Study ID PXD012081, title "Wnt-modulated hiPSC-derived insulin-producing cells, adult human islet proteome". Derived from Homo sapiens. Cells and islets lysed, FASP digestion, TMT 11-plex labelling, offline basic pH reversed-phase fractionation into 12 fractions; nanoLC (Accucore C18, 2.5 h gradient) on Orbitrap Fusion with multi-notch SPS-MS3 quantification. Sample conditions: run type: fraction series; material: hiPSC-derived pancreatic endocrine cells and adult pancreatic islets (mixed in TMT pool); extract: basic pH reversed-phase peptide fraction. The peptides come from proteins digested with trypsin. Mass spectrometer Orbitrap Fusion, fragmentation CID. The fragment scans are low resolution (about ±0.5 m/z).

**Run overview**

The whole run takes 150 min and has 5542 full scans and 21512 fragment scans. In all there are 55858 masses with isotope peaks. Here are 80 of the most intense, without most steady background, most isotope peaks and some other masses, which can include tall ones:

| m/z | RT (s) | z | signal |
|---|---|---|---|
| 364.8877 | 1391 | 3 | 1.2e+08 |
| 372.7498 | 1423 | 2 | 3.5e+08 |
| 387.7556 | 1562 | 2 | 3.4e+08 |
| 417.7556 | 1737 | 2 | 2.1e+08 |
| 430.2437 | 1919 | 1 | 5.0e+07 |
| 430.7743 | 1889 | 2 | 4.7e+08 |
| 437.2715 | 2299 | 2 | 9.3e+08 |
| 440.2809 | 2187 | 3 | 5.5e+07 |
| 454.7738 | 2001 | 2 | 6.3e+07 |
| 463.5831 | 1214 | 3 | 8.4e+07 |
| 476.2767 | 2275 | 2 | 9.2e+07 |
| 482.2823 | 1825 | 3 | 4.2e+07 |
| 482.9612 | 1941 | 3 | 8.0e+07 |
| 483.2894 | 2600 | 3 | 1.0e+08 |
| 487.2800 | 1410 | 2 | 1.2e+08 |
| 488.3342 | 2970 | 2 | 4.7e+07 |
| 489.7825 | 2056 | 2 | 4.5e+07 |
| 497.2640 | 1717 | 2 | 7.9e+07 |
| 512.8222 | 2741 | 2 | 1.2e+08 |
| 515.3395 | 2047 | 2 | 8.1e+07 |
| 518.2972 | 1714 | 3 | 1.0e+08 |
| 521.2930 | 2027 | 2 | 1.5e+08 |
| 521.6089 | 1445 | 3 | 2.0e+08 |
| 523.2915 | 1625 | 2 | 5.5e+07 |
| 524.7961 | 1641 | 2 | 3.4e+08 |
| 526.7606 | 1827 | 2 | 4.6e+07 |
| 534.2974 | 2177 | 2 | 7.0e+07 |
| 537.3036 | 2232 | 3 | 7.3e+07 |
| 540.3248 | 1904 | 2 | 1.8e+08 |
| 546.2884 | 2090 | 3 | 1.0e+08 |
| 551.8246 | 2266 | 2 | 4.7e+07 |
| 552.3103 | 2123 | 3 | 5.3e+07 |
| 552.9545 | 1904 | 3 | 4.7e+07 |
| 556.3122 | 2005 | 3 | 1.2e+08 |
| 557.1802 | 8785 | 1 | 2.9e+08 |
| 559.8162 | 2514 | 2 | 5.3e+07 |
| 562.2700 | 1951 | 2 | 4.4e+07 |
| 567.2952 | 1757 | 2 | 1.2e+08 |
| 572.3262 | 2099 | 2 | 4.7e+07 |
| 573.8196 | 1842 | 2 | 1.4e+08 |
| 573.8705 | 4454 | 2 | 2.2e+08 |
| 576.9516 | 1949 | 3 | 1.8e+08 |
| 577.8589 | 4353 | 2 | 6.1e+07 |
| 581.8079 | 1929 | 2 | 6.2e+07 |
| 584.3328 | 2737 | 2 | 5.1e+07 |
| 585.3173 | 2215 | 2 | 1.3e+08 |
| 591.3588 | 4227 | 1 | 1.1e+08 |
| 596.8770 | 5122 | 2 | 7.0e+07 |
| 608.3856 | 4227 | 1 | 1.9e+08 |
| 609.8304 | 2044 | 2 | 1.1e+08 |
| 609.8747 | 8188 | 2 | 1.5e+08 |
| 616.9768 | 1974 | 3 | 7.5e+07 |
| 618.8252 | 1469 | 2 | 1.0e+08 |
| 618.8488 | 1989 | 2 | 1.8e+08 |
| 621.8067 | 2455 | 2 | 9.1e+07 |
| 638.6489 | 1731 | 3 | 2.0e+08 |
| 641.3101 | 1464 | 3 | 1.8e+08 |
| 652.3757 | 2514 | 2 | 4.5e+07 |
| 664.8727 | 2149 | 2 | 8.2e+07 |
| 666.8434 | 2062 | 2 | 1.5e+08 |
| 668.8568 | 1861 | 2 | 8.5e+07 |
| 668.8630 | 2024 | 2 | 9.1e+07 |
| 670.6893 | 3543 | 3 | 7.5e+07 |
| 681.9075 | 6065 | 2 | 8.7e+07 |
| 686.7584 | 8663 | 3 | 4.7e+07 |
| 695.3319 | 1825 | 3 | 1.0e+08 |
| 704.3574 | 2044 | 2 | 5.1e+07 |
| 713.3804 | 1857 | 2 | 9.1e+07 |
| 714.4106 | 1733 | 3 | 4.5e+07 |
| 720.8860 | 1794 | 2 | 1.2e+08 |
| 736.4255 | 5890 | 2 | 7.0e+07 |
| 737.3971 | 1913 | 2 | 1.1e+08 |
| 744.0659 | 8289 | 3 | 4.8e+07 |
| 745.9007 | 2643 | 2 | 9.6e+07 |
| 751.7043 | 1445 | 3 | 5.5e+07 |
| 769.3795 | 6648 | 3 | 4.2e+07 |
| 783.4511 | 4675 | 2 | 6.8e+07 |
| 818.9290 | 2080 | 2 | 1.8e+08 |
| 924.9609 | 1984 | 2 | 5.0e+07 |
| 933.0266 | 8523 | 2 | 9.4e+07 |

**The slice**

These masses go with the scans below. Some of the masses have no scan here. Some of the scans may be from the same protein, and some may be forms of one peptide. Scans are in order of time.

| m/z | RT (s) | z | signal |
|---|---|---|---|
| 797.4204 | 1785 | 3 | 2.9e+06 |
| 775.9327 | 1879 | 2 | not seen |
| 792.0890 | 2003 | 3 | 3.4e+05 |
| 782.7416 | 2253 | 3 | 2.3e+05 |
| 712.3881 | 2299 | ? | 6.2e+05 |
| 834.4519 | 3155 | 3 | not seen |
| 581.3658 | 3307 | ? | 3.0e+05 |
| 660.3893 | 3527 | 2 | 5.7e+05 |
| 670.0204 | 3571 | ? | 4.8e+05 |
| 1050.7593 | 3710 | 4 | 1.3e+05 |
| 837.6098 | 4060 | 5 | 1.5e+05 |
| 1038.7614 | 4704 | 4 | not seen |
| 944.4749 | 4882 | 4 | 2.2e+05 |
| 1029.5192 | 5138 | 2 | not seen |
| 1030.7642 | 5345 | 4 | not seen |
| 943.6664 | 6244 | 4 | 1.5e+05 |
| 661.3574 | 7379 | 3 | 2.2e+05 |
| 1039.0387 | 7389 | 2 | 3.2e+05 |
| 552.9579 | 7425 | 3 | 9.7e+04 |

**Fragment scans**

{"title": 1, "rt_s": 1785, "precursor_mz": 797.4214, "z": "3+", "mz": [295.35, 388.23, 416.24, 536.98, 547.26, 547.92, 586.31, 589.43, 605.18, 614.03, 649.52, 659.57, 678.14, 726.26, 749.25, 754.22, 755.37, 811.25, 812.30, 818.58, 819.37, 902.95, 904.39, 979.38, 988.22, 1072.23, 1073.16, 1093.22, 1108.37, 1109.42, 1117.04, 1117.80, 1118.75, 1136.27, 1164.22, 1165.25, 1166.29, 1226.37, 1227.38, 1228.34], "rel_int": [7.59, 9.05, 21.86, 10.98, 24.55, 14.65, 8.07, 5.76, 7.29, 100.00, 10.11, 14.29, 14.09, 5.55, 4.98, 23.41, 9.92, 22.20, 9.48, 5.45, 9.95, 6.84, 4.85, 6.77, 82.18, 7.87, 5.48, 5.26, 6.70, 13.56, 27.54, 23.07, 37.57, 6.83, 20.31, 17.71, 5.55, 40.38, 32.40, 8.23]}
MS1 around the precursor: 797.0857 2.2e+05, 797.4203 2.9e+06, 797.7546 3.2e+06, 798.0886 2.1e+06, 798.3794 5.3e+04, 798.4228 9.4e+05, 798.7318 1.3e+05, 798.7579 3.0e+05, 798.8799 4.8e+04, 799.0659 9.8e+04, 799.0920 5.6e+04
Ion assignments:
| m/z | ion |
|---|---|
| 589.43 | y3 +GK(tmt)R |
| 295.35 | y3^2 |
| 904.39 | y6 +GEE |
| 1072.23 | y8 +PA |
| 536.98 | y8^2 |
| 1226.37 | y10 +PG |
| 614.03 | y10^2 |
| 649.52 | y11^2 +A |
| 678.14 | y12^2 +G |
| 819.37 | y15^2 +GPQ |
| 902.95 | y17^2 +PA |
| 988.22 | y19^2 +P(ox)G |
| 416.24 | b2 +(tmt)-GE |
| 586.31 | b4 +P(ox)G |
| 754.22 | b6 +PA |
| 811.25 | b7 +G |
| 1093.22 | b10 +PQG |
| 547.26 | b10^2 |
| 1164.22 | b11 +A |
| 659.57 | b13^2 +PG |
| 1108.37 | b20^2 |
| 388.23 | a2 |
| 726.26 | a6 |
| 755.37 | b6 isotope |
| 812.30 | b7 isotope |
| 1073.16 | y8 isotope |
| 1165.25 | b11 isotope |
| 1227.38 | y10 isotope |
Interpretation: (tmt)-GEP(ox)GPAGPQGAPGPAGEEGK(tmt)R (prob. 75%)
From: Collagen alpha-1(II) chain (COL2A1, P02458), if the peptide is right

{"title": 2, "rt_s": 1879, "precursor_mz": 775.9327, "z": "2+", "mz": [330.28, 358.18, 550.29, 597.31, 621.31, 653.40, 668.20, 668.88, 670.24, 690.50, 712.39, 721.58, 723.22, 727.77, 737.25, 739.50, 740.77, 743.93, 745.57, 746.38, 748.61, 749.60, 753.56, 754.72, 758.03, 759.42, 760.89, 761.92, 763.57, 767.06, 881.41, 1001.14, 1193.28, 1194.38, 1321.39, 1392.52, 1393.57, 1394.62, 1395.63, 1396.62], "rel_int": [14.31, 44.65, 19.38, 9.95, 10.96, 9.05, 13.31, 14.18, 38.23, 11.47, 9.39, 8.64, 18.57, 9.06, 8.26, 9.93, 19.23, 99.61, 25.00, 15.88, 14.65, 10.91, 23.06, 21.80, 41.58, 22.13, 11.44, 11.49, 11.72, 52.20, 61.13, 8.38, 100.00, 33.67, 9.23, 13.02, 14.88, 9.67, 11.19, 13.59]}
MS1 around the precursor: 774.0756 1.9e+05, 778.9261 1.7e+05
Ion assignments:
| m/z | ion |
|---|---|
| 550.29 | y3 +SSK(tmt) |
| 621.31 | y4 +A |
| 881.41 | y6 +PY |
| 597.31 | y9^2 +PTN |
| 358.18 | b1 +(tmt)-Q |
| 670.24 | b4 +PTN |
| 653.40 | b4-NH3 |
| 330.28 | a1 |
| 767.06 | p-H2O^2 |
Interpretation: (tmt)-QPTNPYASSK(tmt) (prob. 99%)
From: dTDP-D-glucose 4,6-dehydratase (TGDS, O95455)

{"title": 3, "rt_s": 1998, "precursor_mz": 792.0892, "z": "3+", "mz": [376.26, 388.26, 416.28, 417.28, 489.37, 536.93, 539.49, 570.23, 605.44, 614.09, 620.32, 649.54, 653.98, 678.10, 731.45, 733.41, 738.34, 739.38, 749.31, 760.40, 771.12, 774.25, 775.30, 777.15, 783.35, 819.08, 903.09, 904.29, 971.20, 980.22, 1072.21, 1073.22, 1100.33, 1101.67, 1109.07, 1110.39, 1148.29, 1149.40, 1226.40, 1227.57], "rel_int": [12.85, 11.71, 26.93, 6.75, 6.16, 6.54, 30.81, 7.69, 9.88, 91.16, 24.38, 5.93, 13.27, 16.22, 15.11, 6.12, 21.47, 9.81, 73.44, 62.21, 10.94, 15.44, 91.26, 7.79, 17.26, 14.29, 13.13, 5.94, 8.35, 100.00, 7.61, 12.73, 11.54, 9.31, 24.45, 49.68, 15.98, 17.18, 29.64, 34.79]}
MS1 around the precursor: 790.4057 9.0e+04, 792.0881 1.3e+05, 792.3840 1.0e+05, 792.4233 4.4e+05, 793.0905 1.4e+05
Ion assignments:
| m/z | ion |
|---|---|
| 536.93 | y8^2 |
| 1226.40 | y10 +PG |
| 649.54 | y11^2 +A |
| 678.10 | y12^2 +G |
| 819.08 | y15^2 +GPQ |
| 903.09 | y17^2 +PA |
| 980.22 | y19^2 +PG |
| 416.28 | b2 +(tmt)-GE |
| 570.23 | b4 +PG |
| 738.34 | b6 +PA |
| 539.49 | b10^2 |
| 1148.29 | b11 +A |
| 1100.33 | b20^2 |
| 777.15 | b7-H2O |
| 614.09 | y10^2 or b12-H2O^2 |
| 417.28 | b2 isotope |
| 739.38 | b6 isotope |
Interpretation: (tmt)-GEPGPAGPQGAPGPAGEEGK(tmt)R (prob. 90%)
From: Collagen alpha-1(II) chain (COL2A1, P02458)

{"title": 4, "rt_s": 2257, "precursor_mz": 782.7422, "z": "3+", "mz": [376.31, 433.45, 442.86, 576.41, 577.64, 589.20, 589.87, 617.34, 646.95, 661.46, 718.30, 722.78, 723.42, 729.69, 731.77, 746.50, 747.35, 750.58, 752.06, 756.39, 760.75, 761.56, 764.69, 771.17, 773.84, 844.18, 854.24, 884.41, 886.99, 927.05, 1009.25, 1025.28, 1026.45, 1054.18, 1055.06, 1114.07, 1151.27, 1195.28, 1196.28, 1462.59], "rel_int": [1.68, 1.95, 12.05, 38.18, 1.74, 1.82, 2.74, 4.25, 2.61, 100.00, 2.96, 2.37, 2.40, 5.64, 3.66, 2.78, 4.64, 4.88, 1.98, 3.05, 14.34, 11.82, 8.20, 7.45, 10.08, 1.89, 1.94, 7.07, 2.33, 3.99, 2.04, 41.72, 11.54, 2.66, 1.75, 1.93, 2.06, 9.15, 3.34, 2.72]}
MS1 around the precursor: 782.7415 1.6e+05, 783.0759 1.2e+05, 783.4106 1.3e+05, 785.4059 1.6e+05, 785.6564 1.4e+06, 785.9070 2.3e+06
Ion assignments:
| m/z | ion |
|---|---|
| 617.34 | y4 |
| 884.41 | y7 +PP(ox)G |
| 442.86 | y7^2 |
| 1151.27 | y10 +PP(ox)G |
| 576.41 | y10^2 |
| 661.46 | y12^2 +P(ox)G |
| 718.30 | y13^2 +N |
| 1009.25 | y20^2 |
| 854.24 | b7 |
| 1025.28 | b9 +GN |
| 1195.28 | b11 +P(ox)G |
| 646.95 | b12^2 +P |
| 1462.59 | b14 +P(ox)G |
| 731.77 | b14^2 |
| 722.78 | b14-H2O^2 |
| 771.17 | b15-H2O^2 |
| 1026.45 | b9 isotope |
| 1196.28 | b11 isotope |
Interpretation: (tmt)-VGPP(ox)GSNGNP(ox)GPP(ox)GPP(ox)GPSGK(tmt) (prob. 50%); (tmt)-VGPP(ox)GSNGNP(ox)GPP(ox)GP(ox)PGPSGK(tmt) (prob. 20%)
Localization is not certain.
From: Collagen alpha-1(II) chain (COL2A1, P02458), if the peptide is right

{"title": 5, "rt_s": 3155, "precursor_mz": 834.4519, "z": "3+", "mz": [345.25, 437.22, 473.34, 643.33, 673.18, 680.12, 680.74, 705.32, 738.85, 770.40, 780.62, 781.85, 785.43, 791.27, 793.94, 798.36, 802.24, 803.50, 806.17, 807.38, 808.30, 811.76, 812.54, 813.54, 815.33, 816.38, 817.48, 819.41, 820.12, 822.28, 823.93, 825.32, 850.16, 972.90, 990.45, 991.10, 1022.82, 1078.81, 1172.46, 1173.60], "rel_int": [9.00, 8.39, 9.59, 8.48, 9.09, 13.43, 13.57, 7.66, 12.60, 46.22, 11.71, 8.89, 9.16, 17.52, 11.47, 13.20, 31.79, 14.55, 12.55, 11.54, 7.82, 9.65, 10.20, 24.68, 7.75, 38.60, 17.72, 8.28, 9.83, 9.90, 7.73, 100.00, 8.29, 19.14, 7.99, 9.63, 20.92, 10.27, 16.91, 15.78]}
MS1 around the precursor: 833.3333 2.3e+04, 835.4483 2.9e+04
Ion assignments:
| m/z | ion |
|---|---|
| 643.33 | y6 |
| 680.74 | y14^2 |
| 972.90 | y18^2 |
| 1022.82 | y19^2 +V |
| 345.25 | b1 +(tmt)-D |
| 705.32 | b10^2 |
Interpretation: (tmt)-DIVGP(ox)K(tmt)GPP(ox)GPQGPAGEQGPR (prob. 20%); (tmt)-DIVGPK(tmt)GP(ox)P(ox)GPQGPAGEQGPR (prob. 5%)
Localization is not certain.
From: Collagen alpha-1(II) chain (COL2A1, P02458), if the peptide is right

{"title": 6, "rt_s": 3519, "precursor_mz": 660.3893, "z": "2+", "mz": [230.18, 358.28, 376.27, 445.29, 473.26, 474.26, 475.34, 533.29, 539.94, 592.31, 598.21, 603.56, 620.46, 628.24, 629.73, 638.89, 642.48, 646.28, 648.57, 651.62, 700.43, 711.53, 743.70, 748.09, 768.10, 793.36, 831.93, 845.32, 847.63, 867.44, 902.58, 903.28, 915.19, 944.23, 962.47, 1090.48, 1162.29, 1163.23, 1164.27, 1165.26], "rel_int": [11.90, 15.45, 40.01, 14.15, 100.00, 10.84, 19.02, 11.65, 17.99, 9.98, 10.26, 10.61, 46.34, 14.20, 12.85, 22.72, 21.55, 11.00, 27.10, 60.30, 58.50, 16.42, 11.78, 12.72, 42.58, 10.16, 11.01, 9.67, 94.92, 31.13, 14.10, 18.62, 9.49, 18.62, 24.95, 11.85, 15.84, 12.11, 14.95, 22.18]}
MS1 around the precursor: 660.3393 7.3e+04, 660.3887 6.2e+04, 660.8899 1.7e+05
Ion assignments:
| m/z | ion |
|---|---|
| 376.27 | y1 +K(tmt) |
| 475.34 | y2 +V |
| 603.56 | y3 +Q |
| 700.43 | y4 +P |
| 847.63 | y5 +F |
| 962.47 | y6 +D |
| 473.26 | b2 +(tmt)-QD |
| 620.46 | b3 +F |
| 845.32 | b5 +PQ |
| 445.29 | a2 |
| 592.31 | a3 |
| 358.28 | b1 or y1-H2O |
| 651.62 | p-H2O^2 |
| 474.26 | b2 isotope |
Interpretation: (tmt)-QDFPQVK(tmt) (prob. 99%)
From: Required for meiotic nuclear division protein 1 homolog (RMND1, Q9NWS8)

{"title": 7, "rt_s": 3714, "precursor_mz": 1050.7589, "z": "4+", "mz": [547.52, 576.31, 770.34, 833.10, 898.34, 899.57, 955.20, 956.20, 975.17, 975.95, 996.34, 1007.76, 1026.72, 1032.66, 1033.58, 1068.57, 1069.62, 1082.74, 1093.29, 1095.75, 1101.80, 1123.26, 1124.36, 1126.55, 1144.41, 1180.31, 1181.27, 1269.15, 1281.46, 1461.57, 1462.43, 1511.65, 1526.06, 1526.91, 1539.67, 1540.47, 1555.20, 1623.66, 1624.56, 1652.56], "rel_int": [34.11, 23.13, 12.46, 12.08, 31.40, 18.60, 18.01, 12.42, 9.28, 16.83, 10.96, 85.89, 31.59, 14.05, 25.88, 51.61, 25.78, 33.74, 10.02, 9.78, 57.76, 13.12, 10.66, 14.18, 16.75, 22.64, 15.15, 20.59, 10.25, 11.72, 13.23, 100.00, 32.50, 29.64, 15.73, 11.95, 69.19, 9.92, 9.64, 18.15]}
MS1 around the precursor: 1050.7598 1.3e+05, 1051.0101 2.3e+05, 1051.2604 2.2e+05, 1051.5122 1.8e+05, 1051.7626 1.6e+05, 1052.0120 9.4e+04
Ion assignments: no ion series assigned
Interpretation: unassigned

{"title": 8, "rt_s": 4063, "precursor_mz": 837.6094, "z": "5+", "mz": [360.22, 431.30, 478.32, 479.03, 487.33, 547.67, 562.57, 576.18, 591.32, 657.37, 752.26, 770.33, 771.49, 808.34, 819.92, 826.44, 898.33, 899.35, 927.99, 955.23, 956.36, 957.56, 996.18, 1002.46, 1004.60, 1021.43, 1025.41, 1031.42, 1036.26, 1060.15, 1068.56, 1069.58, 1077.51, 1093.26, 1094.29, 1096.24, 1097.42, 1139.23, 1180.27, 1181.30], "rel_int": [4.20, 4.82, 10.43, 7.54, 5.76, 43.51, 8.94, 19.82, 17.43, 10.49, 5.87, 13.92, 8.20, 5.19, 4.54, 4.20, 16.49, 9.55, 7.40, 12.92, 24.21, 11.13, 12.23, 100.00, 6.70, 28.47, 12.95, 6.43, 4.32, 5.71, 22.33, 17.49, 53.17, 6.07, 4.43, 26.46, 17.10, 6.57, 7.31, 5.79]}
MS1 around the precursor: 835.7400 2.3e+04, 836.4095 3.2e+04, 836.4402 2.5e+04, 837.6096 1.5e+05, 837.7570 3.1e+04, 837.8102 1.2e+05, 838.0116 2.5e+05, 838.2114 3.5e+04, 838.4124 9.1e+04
Ion assignments:
| m/z | ion |
|---|---|
| 360.22 | y3 +GQR |
| 431.30 | y4 +A |
| 826.44 | y8 |
| 1093.26 | y11 +PP(ox)G |
| 547.67 | y11^2 |
| 1025.41 | y22^2 |
| 1002.46 | y29^3 |
| 1077.51 | y32^3 +PAG |
| 1096.24 | y33^3 +G |
| 487.33 | b3 +(tmt)-AGE |
| 657.37 | b5 +P(ox)G |
| 770.33 | b6 +L |
| 898.33 | b7 +Q |
| 955.23 | b8 +G |
| 478.32 | b8^2 |
| 1180.27 | b11 +PAG |
| 1068.56 | b18^2 |
| 808.34 | y8-H2O |
| 752.26 | b6-H2O |
| 996.18 | y10 or y29-H2O^3 |
| 771.49 | b6 isotope |
| 899.35 | b7 isotope |
| 1094.29 | y11 isotope |
| 1181.30 | b11 isotope |
Interpretation: (tmt)-AGEP(ox)GLQGPAGP(ox)P(ox)GEK(tmt)GEP(ox)GDDGPSGAEGPP(ox)GPQGLAGQR (prob. 25%); (tmt)-AGEP(ox)GLQGPAGPP(ox)GEK(tmt)GEP(ox)GDDGP(ox)SGAEGPP(ox)GPQGLAGQR (prob. 5%)
Localization is not certain.
From: Collagen alpha-1(II) chain (COL2A1, P02458), if the peptide is right

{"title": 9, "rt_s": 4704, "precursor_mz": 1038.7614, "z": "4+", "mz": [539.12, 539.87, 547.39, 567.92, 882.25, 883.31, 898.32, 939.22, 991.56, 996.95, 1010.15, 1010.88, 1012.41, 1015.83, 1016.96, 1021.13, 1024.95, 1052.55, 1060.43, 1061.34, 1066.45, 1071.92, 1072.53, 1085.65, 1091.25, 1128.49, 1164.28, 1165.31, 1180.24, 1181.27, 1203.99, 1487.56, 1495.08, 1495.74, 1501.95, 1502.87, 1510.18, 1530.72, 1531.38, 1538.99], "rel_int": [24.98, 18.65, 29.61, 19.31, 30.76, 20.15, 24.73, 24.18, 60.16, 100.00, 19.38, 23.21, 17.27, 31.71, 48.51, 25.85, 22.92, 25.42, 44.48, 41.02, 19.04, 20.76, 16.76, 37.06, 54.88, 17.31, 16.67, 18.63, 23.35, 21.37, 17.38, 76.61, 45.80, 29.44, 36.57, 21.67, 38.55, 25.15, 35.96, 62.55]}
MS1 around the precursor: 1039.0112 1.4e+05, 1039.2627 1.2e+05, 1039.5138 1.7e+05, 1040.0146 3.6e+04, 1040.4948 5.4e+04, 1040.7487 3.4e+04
Ion assignments: no ion series assigned
Interpretation: no peptide assigned

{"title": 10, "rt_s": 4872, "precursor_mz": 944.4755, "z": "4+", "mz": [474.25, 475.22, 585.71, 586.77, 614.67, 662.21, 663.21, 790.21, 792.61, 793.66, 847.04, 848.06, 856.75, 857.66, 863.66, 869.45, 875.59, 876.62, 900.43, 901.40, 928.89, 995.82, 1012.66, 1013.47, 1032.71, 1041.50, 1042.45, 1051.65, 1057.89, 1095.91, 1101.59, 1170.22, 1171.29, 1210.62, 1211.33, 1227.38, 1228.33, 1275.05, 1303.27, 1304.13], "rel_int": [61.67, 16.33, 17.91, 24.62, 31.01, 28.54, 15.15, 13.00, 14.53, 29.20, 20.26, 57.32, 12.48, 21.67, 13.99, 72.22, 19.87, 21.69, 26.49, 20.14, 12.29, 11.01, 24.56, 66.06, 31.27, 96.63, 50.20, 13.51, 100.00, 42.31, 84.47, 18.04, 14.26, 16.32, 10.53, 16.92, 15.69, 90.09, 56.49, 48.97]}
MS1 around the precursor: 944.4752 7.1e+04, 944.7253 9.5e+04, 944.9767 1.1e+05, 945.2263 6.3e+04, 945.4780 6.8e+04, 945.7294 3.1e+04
Ion assignments:
| m/z | ion |
|---|---|
| 474.25 | y4 |
| 662.21 | y6 +GM |
| 790.21 | y7 +Q |
| 585.71 | y11^2 |
| 1095.91 | y24^2 |
| 900.43 | b15^2 |
| 928.89 | b16^2 +G |
| 1013.47 | b18^2 +PA |
| 1041.50 | b19^2 +G |
| 1303.27 | b25^2 |
| 1210.62 | b23^2 or y12-NH3 |
| 1227.38 | y12 or b11 |
| 1275.05 | y25^2 or b24^2 |
| 475.22 | y4 isotope |
| 663.21 | y6 isotope |
Interpretation: (tmt)-GLP(ox)GTP(ox)GTDGP(ox)K(tmt)GASGPAGPP(ox)GAQGP(ox)PGLQGMP(ox)GER (prob. 25%); (tmt)-GLP(ox)GTP(ox)GTDGP(ox)K(tmt)GASGPAGP(ox)PGAQGPP(ox)GLQGMP(ox)GER (prob. 10%)
Localization is not certain.
From: Collagen alpha-1(II) chain (COL2A1, P02458), if the peptide is right

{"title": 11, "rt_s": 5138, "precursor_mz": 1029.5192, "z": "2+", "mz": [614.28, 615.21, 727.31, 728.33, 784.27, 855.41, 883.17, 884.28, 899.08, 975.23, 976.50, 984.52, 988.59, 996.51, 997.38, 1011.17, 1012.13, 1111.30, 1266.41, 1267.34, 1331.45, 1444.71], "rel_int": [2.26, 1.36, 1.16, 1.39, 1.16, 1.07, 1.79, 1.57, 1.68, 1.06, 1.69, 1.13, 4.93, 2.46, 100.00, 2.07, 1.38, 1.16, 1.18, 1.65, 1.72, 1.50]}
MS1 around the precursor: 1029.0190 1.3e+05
Ion assignments: no ion series assigned
Interpretation: (tmt)-AGGAQLGVM(ox)QGPMGPMGPR via the M+1 peak (prob. 40%); (tmt)-AGGAQLGVMQGPMGPM(ox)GPR via the M+1 peak (prob. 10%); (tmt)-AGGAQLGVMQGPM(ox)GPMGPR via the M+1 peak (prob. 10%); (tmt)-AGGAQLGVMQGP(ox)MGPMGPR via the M+1 peak (prob. 5%)
Localization is not certain.
From: Collagen alpha-1(II) chain (COL2A1, P02458), if the peptide is right

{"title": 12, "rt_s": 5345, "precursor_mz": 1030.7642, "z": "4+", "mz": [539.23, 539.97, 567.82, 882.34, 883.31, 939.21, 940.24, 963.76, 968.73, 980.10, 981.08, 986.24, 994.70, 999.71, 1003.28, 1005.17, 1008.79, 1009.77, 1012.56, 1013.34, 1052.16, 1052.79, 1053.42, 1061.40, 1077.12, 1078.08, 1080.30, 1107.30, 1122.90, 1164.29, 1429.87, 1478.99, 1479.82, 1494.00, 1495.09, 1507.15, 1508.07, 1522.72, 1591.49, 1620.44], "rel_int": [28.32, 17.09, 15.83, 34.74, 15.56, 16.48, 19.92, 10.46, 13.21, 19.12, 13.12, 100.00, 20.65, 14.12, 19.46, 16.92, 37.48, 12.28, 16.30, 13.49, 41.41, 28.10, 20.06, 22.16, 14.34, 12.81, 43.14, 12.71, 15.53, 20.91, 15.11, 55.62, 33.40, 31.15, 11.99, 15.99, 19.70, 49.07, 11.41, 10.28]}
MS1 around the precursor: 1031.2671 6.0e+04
Ion assignments:
| m/z | ion |
|---|---|
| 1077.12 | y11 |
| 539.23 | y11^2 |
| 567.82 | y12^2 +G |
| 1008.79 | y22^2 |
| 1429.87 | y28^2 |
| 1478.99 | y29^2 +P |
| 986.24 | y29^3 |
| 1507.15 | y30^2 +G |
| 1005.17 | y30^3 |
| 1591.49 | y32^2 +PA |
| 1080.30 | y33^3 +G |
| 1122.90 | y34^3 +Q |
| 882.34 | b7 |
| 939.21 | b8 +G |
| 1107.30 | b10 +PA |
| 1164.29 | b11 +G |
| 1052.16 | b18^2 |
| 1494.00 | b28^2 |
| 1522.72 | b29^2 +G |
| 980.10 | y10 or y29-H2O^3 |
Interpretation: (tmt)-AGEPGLQGPAGPP(ox)GEK(tmt)GEPGDDGPSGAEGPPGPQGLAGQR (prob. 30%); (tmt)-AGEPGLQGPAGPPGEK(tmt)GEP(ox)GDDGPSGAEGPPGPQGLAGQR (prob. 5%)
Localization is not certain.
From: Collagen alpha-1(II) chain (COL2A1, P02458), if the peptide is right

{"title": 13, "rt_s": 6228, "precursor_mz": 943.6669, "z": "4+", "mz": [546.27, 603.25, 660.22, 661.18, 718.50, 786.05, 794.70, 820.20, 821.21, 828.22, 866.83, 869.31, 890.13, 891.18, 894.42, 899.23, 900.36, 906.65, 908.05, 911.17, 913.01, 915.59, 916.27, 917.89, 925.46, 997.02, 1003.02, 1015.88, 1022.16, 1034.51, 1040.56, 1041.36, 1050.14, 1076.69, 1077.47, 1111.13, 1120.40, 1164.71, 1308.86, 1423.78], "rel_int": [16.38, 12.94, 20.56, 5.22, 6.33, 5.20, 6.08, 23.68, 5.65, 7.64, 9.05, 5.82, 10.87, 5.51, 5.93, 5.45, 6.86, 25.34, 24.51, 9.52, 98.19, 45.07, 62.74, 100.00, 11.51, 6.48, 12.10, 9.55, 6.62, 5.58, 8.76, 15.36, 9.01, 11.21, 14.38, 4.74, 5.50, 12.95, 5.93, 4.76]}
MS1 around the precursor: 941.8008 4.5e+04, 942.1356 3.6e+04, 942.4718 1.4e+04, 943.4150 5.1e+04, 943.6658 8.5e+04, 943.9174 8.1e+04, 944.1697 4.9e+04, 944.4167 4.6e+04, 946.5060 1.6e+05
Ion assignments: no ion series assigned
Interpretation: unidentified

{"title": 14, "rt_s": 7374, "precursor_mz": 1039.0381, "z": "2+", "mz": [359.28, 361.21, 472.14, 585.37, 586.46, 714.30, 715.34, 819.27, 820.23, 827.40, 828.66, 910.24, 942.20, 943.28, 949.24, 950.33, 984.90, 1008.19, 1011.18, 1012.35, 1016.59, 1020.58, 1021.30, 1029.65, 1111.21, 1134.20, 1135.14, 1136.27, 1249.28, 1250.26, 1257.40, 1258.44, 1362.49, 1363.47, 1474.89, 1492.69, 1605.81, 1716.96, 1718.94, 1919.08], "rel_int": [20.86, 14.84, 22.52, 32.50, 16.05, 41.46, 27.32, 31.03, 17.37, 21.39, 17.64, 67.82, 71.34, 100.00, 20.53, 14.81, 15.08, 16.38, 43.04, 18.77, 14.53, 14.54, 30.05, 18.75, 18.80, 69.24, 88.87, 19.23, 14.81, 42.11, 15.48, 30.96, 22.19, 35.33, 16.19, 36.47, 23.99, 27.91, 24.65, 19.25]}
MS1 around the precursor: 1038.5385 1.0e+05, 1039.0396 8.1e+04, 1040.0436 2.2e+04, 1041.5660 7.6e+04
Ion assignments:
| m/z | ion |
|---|---|
| 361.21 | y3 +SVR |
| 819.27 | y8 |
| 1249.28 | y12 |
| 1362.49 | y13 +L |
| 359.28 | b1 +(tmt)-E |
| 472.14 | b2 +L |
| 585.37 | b3 +L |
| 714.30 | b4 +E |
| 827.40 | b5 +L |
| 1029.65 | p-H2O^2 |
| 586.46 | b3 isotope |
| 820.23 | y8 isotope |
Interpretation: (tmt)-ELLELDSVETGGQDSVR via the M+1 peak (prob. 90%)
From: BAG family molecular chaperone regulator 4 (BAG4, O95429)

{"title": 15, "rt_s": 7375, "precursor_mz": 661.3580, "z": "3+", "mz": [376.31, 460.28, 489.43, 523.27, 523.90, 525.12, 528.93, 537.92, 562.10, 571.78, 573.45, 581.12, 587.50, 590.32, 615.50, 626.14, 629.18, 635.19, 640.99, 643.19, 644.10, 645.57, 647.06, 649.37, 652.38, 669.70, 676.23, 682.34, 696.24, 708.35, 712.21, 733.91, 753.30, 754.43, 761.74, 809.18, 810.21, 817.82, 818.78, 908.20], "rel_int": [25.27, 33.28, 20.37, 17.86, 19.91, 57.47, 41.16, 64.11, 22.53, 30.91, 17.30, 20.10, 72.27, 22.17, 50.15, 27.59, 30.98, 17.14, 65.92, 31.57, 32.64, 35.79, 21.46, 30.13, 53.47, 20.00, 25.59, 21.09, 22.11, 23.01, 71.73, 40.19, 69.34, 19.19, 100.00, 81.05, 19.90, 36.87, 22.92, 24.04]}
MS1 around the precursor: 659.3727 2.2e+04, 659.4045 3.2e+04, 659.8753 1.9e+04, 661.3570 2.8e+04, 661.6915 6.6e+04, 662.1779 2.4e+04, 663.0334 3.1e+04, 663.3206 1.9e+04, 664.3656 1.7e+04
Ion assignments:
| m/z | ion |
|---|---|
| 696.24 | y6 |
| 809.18 | y7 +I |
| 908.20 | y8 +V |
| 523.27 | y9^2 +H |
| 615.50 | y11^2 +PS |
| 682.34 | b4 |
| 753.30 | b5 +A |
| 537.92 | b8^2 +PSH |
| 587.50 | b9^2 +V |
| 644.10 | b10^2 +I |
| 708.35 | b11^2 +E |
| 817.82 | b13^2 +MS |
| 754.43 | b5 isotope |
| 810.21 | y7 isotope |
Interpretation: (tmt)-ELPIAPSHVIEMSSSR (prob. 99%)
From: RNA-binding protein 33 (RBM33, Q96EV2)

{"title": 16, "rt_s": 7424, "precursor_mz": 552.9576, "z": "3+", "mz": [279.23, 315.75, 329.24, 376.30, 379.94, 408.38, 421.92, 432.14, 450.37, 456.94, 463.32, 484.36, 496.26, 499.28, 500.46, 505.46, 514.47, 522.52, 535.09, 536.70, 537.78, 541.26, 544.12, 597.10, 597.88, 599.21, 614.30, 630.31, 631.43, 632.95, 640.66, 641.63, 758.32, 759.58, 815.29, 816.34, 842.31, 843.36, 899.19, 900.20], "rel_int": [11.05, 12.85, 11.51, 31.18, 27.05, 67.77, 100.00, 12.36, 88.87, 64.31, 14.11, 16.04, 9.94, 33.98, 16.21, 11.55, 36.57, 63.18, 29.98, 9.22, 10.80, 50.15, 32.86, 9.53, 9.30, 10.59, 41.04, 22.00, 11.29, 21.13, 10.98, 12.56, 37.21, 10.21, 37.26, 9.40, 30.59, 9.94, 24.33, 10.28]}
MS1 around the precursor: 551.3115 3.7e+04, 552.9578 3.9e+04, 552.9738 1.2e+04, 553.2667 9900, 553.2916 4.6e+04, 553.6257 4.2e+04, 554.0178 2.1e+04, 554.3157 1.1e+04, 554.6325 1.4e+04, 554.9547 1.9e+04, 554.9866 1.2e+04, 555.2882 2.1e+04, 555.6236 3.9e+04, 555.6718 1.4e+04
Ion assignments:
| m/z | ion |
|---|---|
| 329.24 | y3 +GPR |
| 279.23 | y5^2 +PM |
| 614.30 | y6 +G |
| 842.31 | y8 +PM |
| 421.92 | y8^2 |
| 450.37 | y9^2 +G |
| 514.47 | y10^2 +Q |
| 499.28 | b3 +(tmt)-LGV |
| 630.31 | b4 +M |
| 758.32 | b5 +Q |
| 815.29 | b6 +G |
| 456.94 | b7^2 +P |
| 522.52 | b8^2 +M |
| 599.21 | b10^2 +GP |
| 631.43 | b4 isotope |
| 816.34 | b6 isotope |
| 843.36 | y8 isotope |
Interpretation: (tmt)-LGVMQGPMGPMGPR (prob. 99%)
From: Collagen alpha-1(II) chain (COL2A1, P02458)

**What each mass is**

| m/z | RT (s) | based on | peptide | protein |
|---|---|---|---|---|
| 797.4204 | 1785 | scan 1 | (tmt)-GEP(ox)GPAGPQGAPGPAGEEGK(tmt)R (uncertain) | COL2A1, if the peptide is right |
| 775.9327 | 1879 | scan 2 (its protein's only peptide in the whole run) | (tmt)-QPTNPYASSK(tmt) | TGDS (rests on one peptide) |
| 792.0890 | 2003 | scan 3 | (tmt)-GEPGPAGPQGAPGPAGEEGK(tmt)R | COL2A1 |
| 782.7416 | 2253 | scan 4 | (tmt)-VGPP(ox)GSNGNP(ox)GPP(ox)GPP(ox)GPSGK(tmt) (only a guess) | COL2A1, if the peptide is right |
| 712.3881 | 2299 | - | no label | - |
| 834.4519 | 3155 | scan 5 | (tmt)-DIVGP(ox)K(tmt)GPP(ox)GPQGPAGEQGPR (only a guess) | COL2A1, if the peptide is right |
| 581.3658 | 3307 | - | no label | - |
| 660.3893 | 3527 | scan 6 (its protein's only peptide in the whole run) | (tmt)-QDFPQVK(tmt) | RMND1 (rests on one peptide) |
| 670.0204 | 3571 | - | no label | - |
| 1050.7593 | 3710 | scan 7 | no label | - |
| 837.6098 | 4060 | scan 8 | (tmt)-AGEP(ox)GLQGPAGP(ox)P(ox)GEK(tmt)GEP(ox)GDDGPSGAEGPP(ox)GPQGLAGQR (only a guess) | COL2A1, if the peptide is right |
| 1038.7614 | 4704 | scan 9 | no label | - |
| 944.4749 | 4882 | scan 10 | (tmt)-GLP(ox)GTP(ox)GTDGP(ox)K(tmt)GASGPAGPP(ox)GAQGP(ox)PGLQGMP(ox)GER (only a guess) | COL2A1, if the peptide is right |
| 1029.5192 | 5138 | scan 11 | (tmt)-AGGAQLGVM(ox)QGPMGPMGPR via the M+1 peak (only a guess) | COL2A1, if the peptide is right |
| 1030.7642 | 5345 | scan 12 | (tmt)-AGEPGLQGPAGPP(ox)GEK(tmt)GEPGDDGPSGAEGPPGPQGLAGQR (only a guess) | COL2A1, if the peptide is right |
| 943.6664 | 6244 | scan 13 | no label | - |
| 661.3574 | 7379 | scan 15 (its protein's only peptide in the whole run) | (tmt)-ELPIAPSHVIEMSSSR | RBM33 (rests on one peptide) |
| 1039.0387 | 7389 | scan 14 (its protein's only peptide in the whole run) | (tmt)-ELLELDSVETGGQDSVR via the M+1 peak | BAG4 (rests on one peptide) |
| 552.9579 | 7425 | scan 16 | (tmt)-LGVMQGPMGPMGPR | COL2A1 |

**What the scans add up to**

- Scans 3 and 16: 2 peptides of Collagen alpha-1(II) chain (COL2A1, P02458). These scans cover residues 196-209 and 471-491 of its 1487 residues. Scans 1, 4, 5, 8, 10, 11 and 12 may belong here too.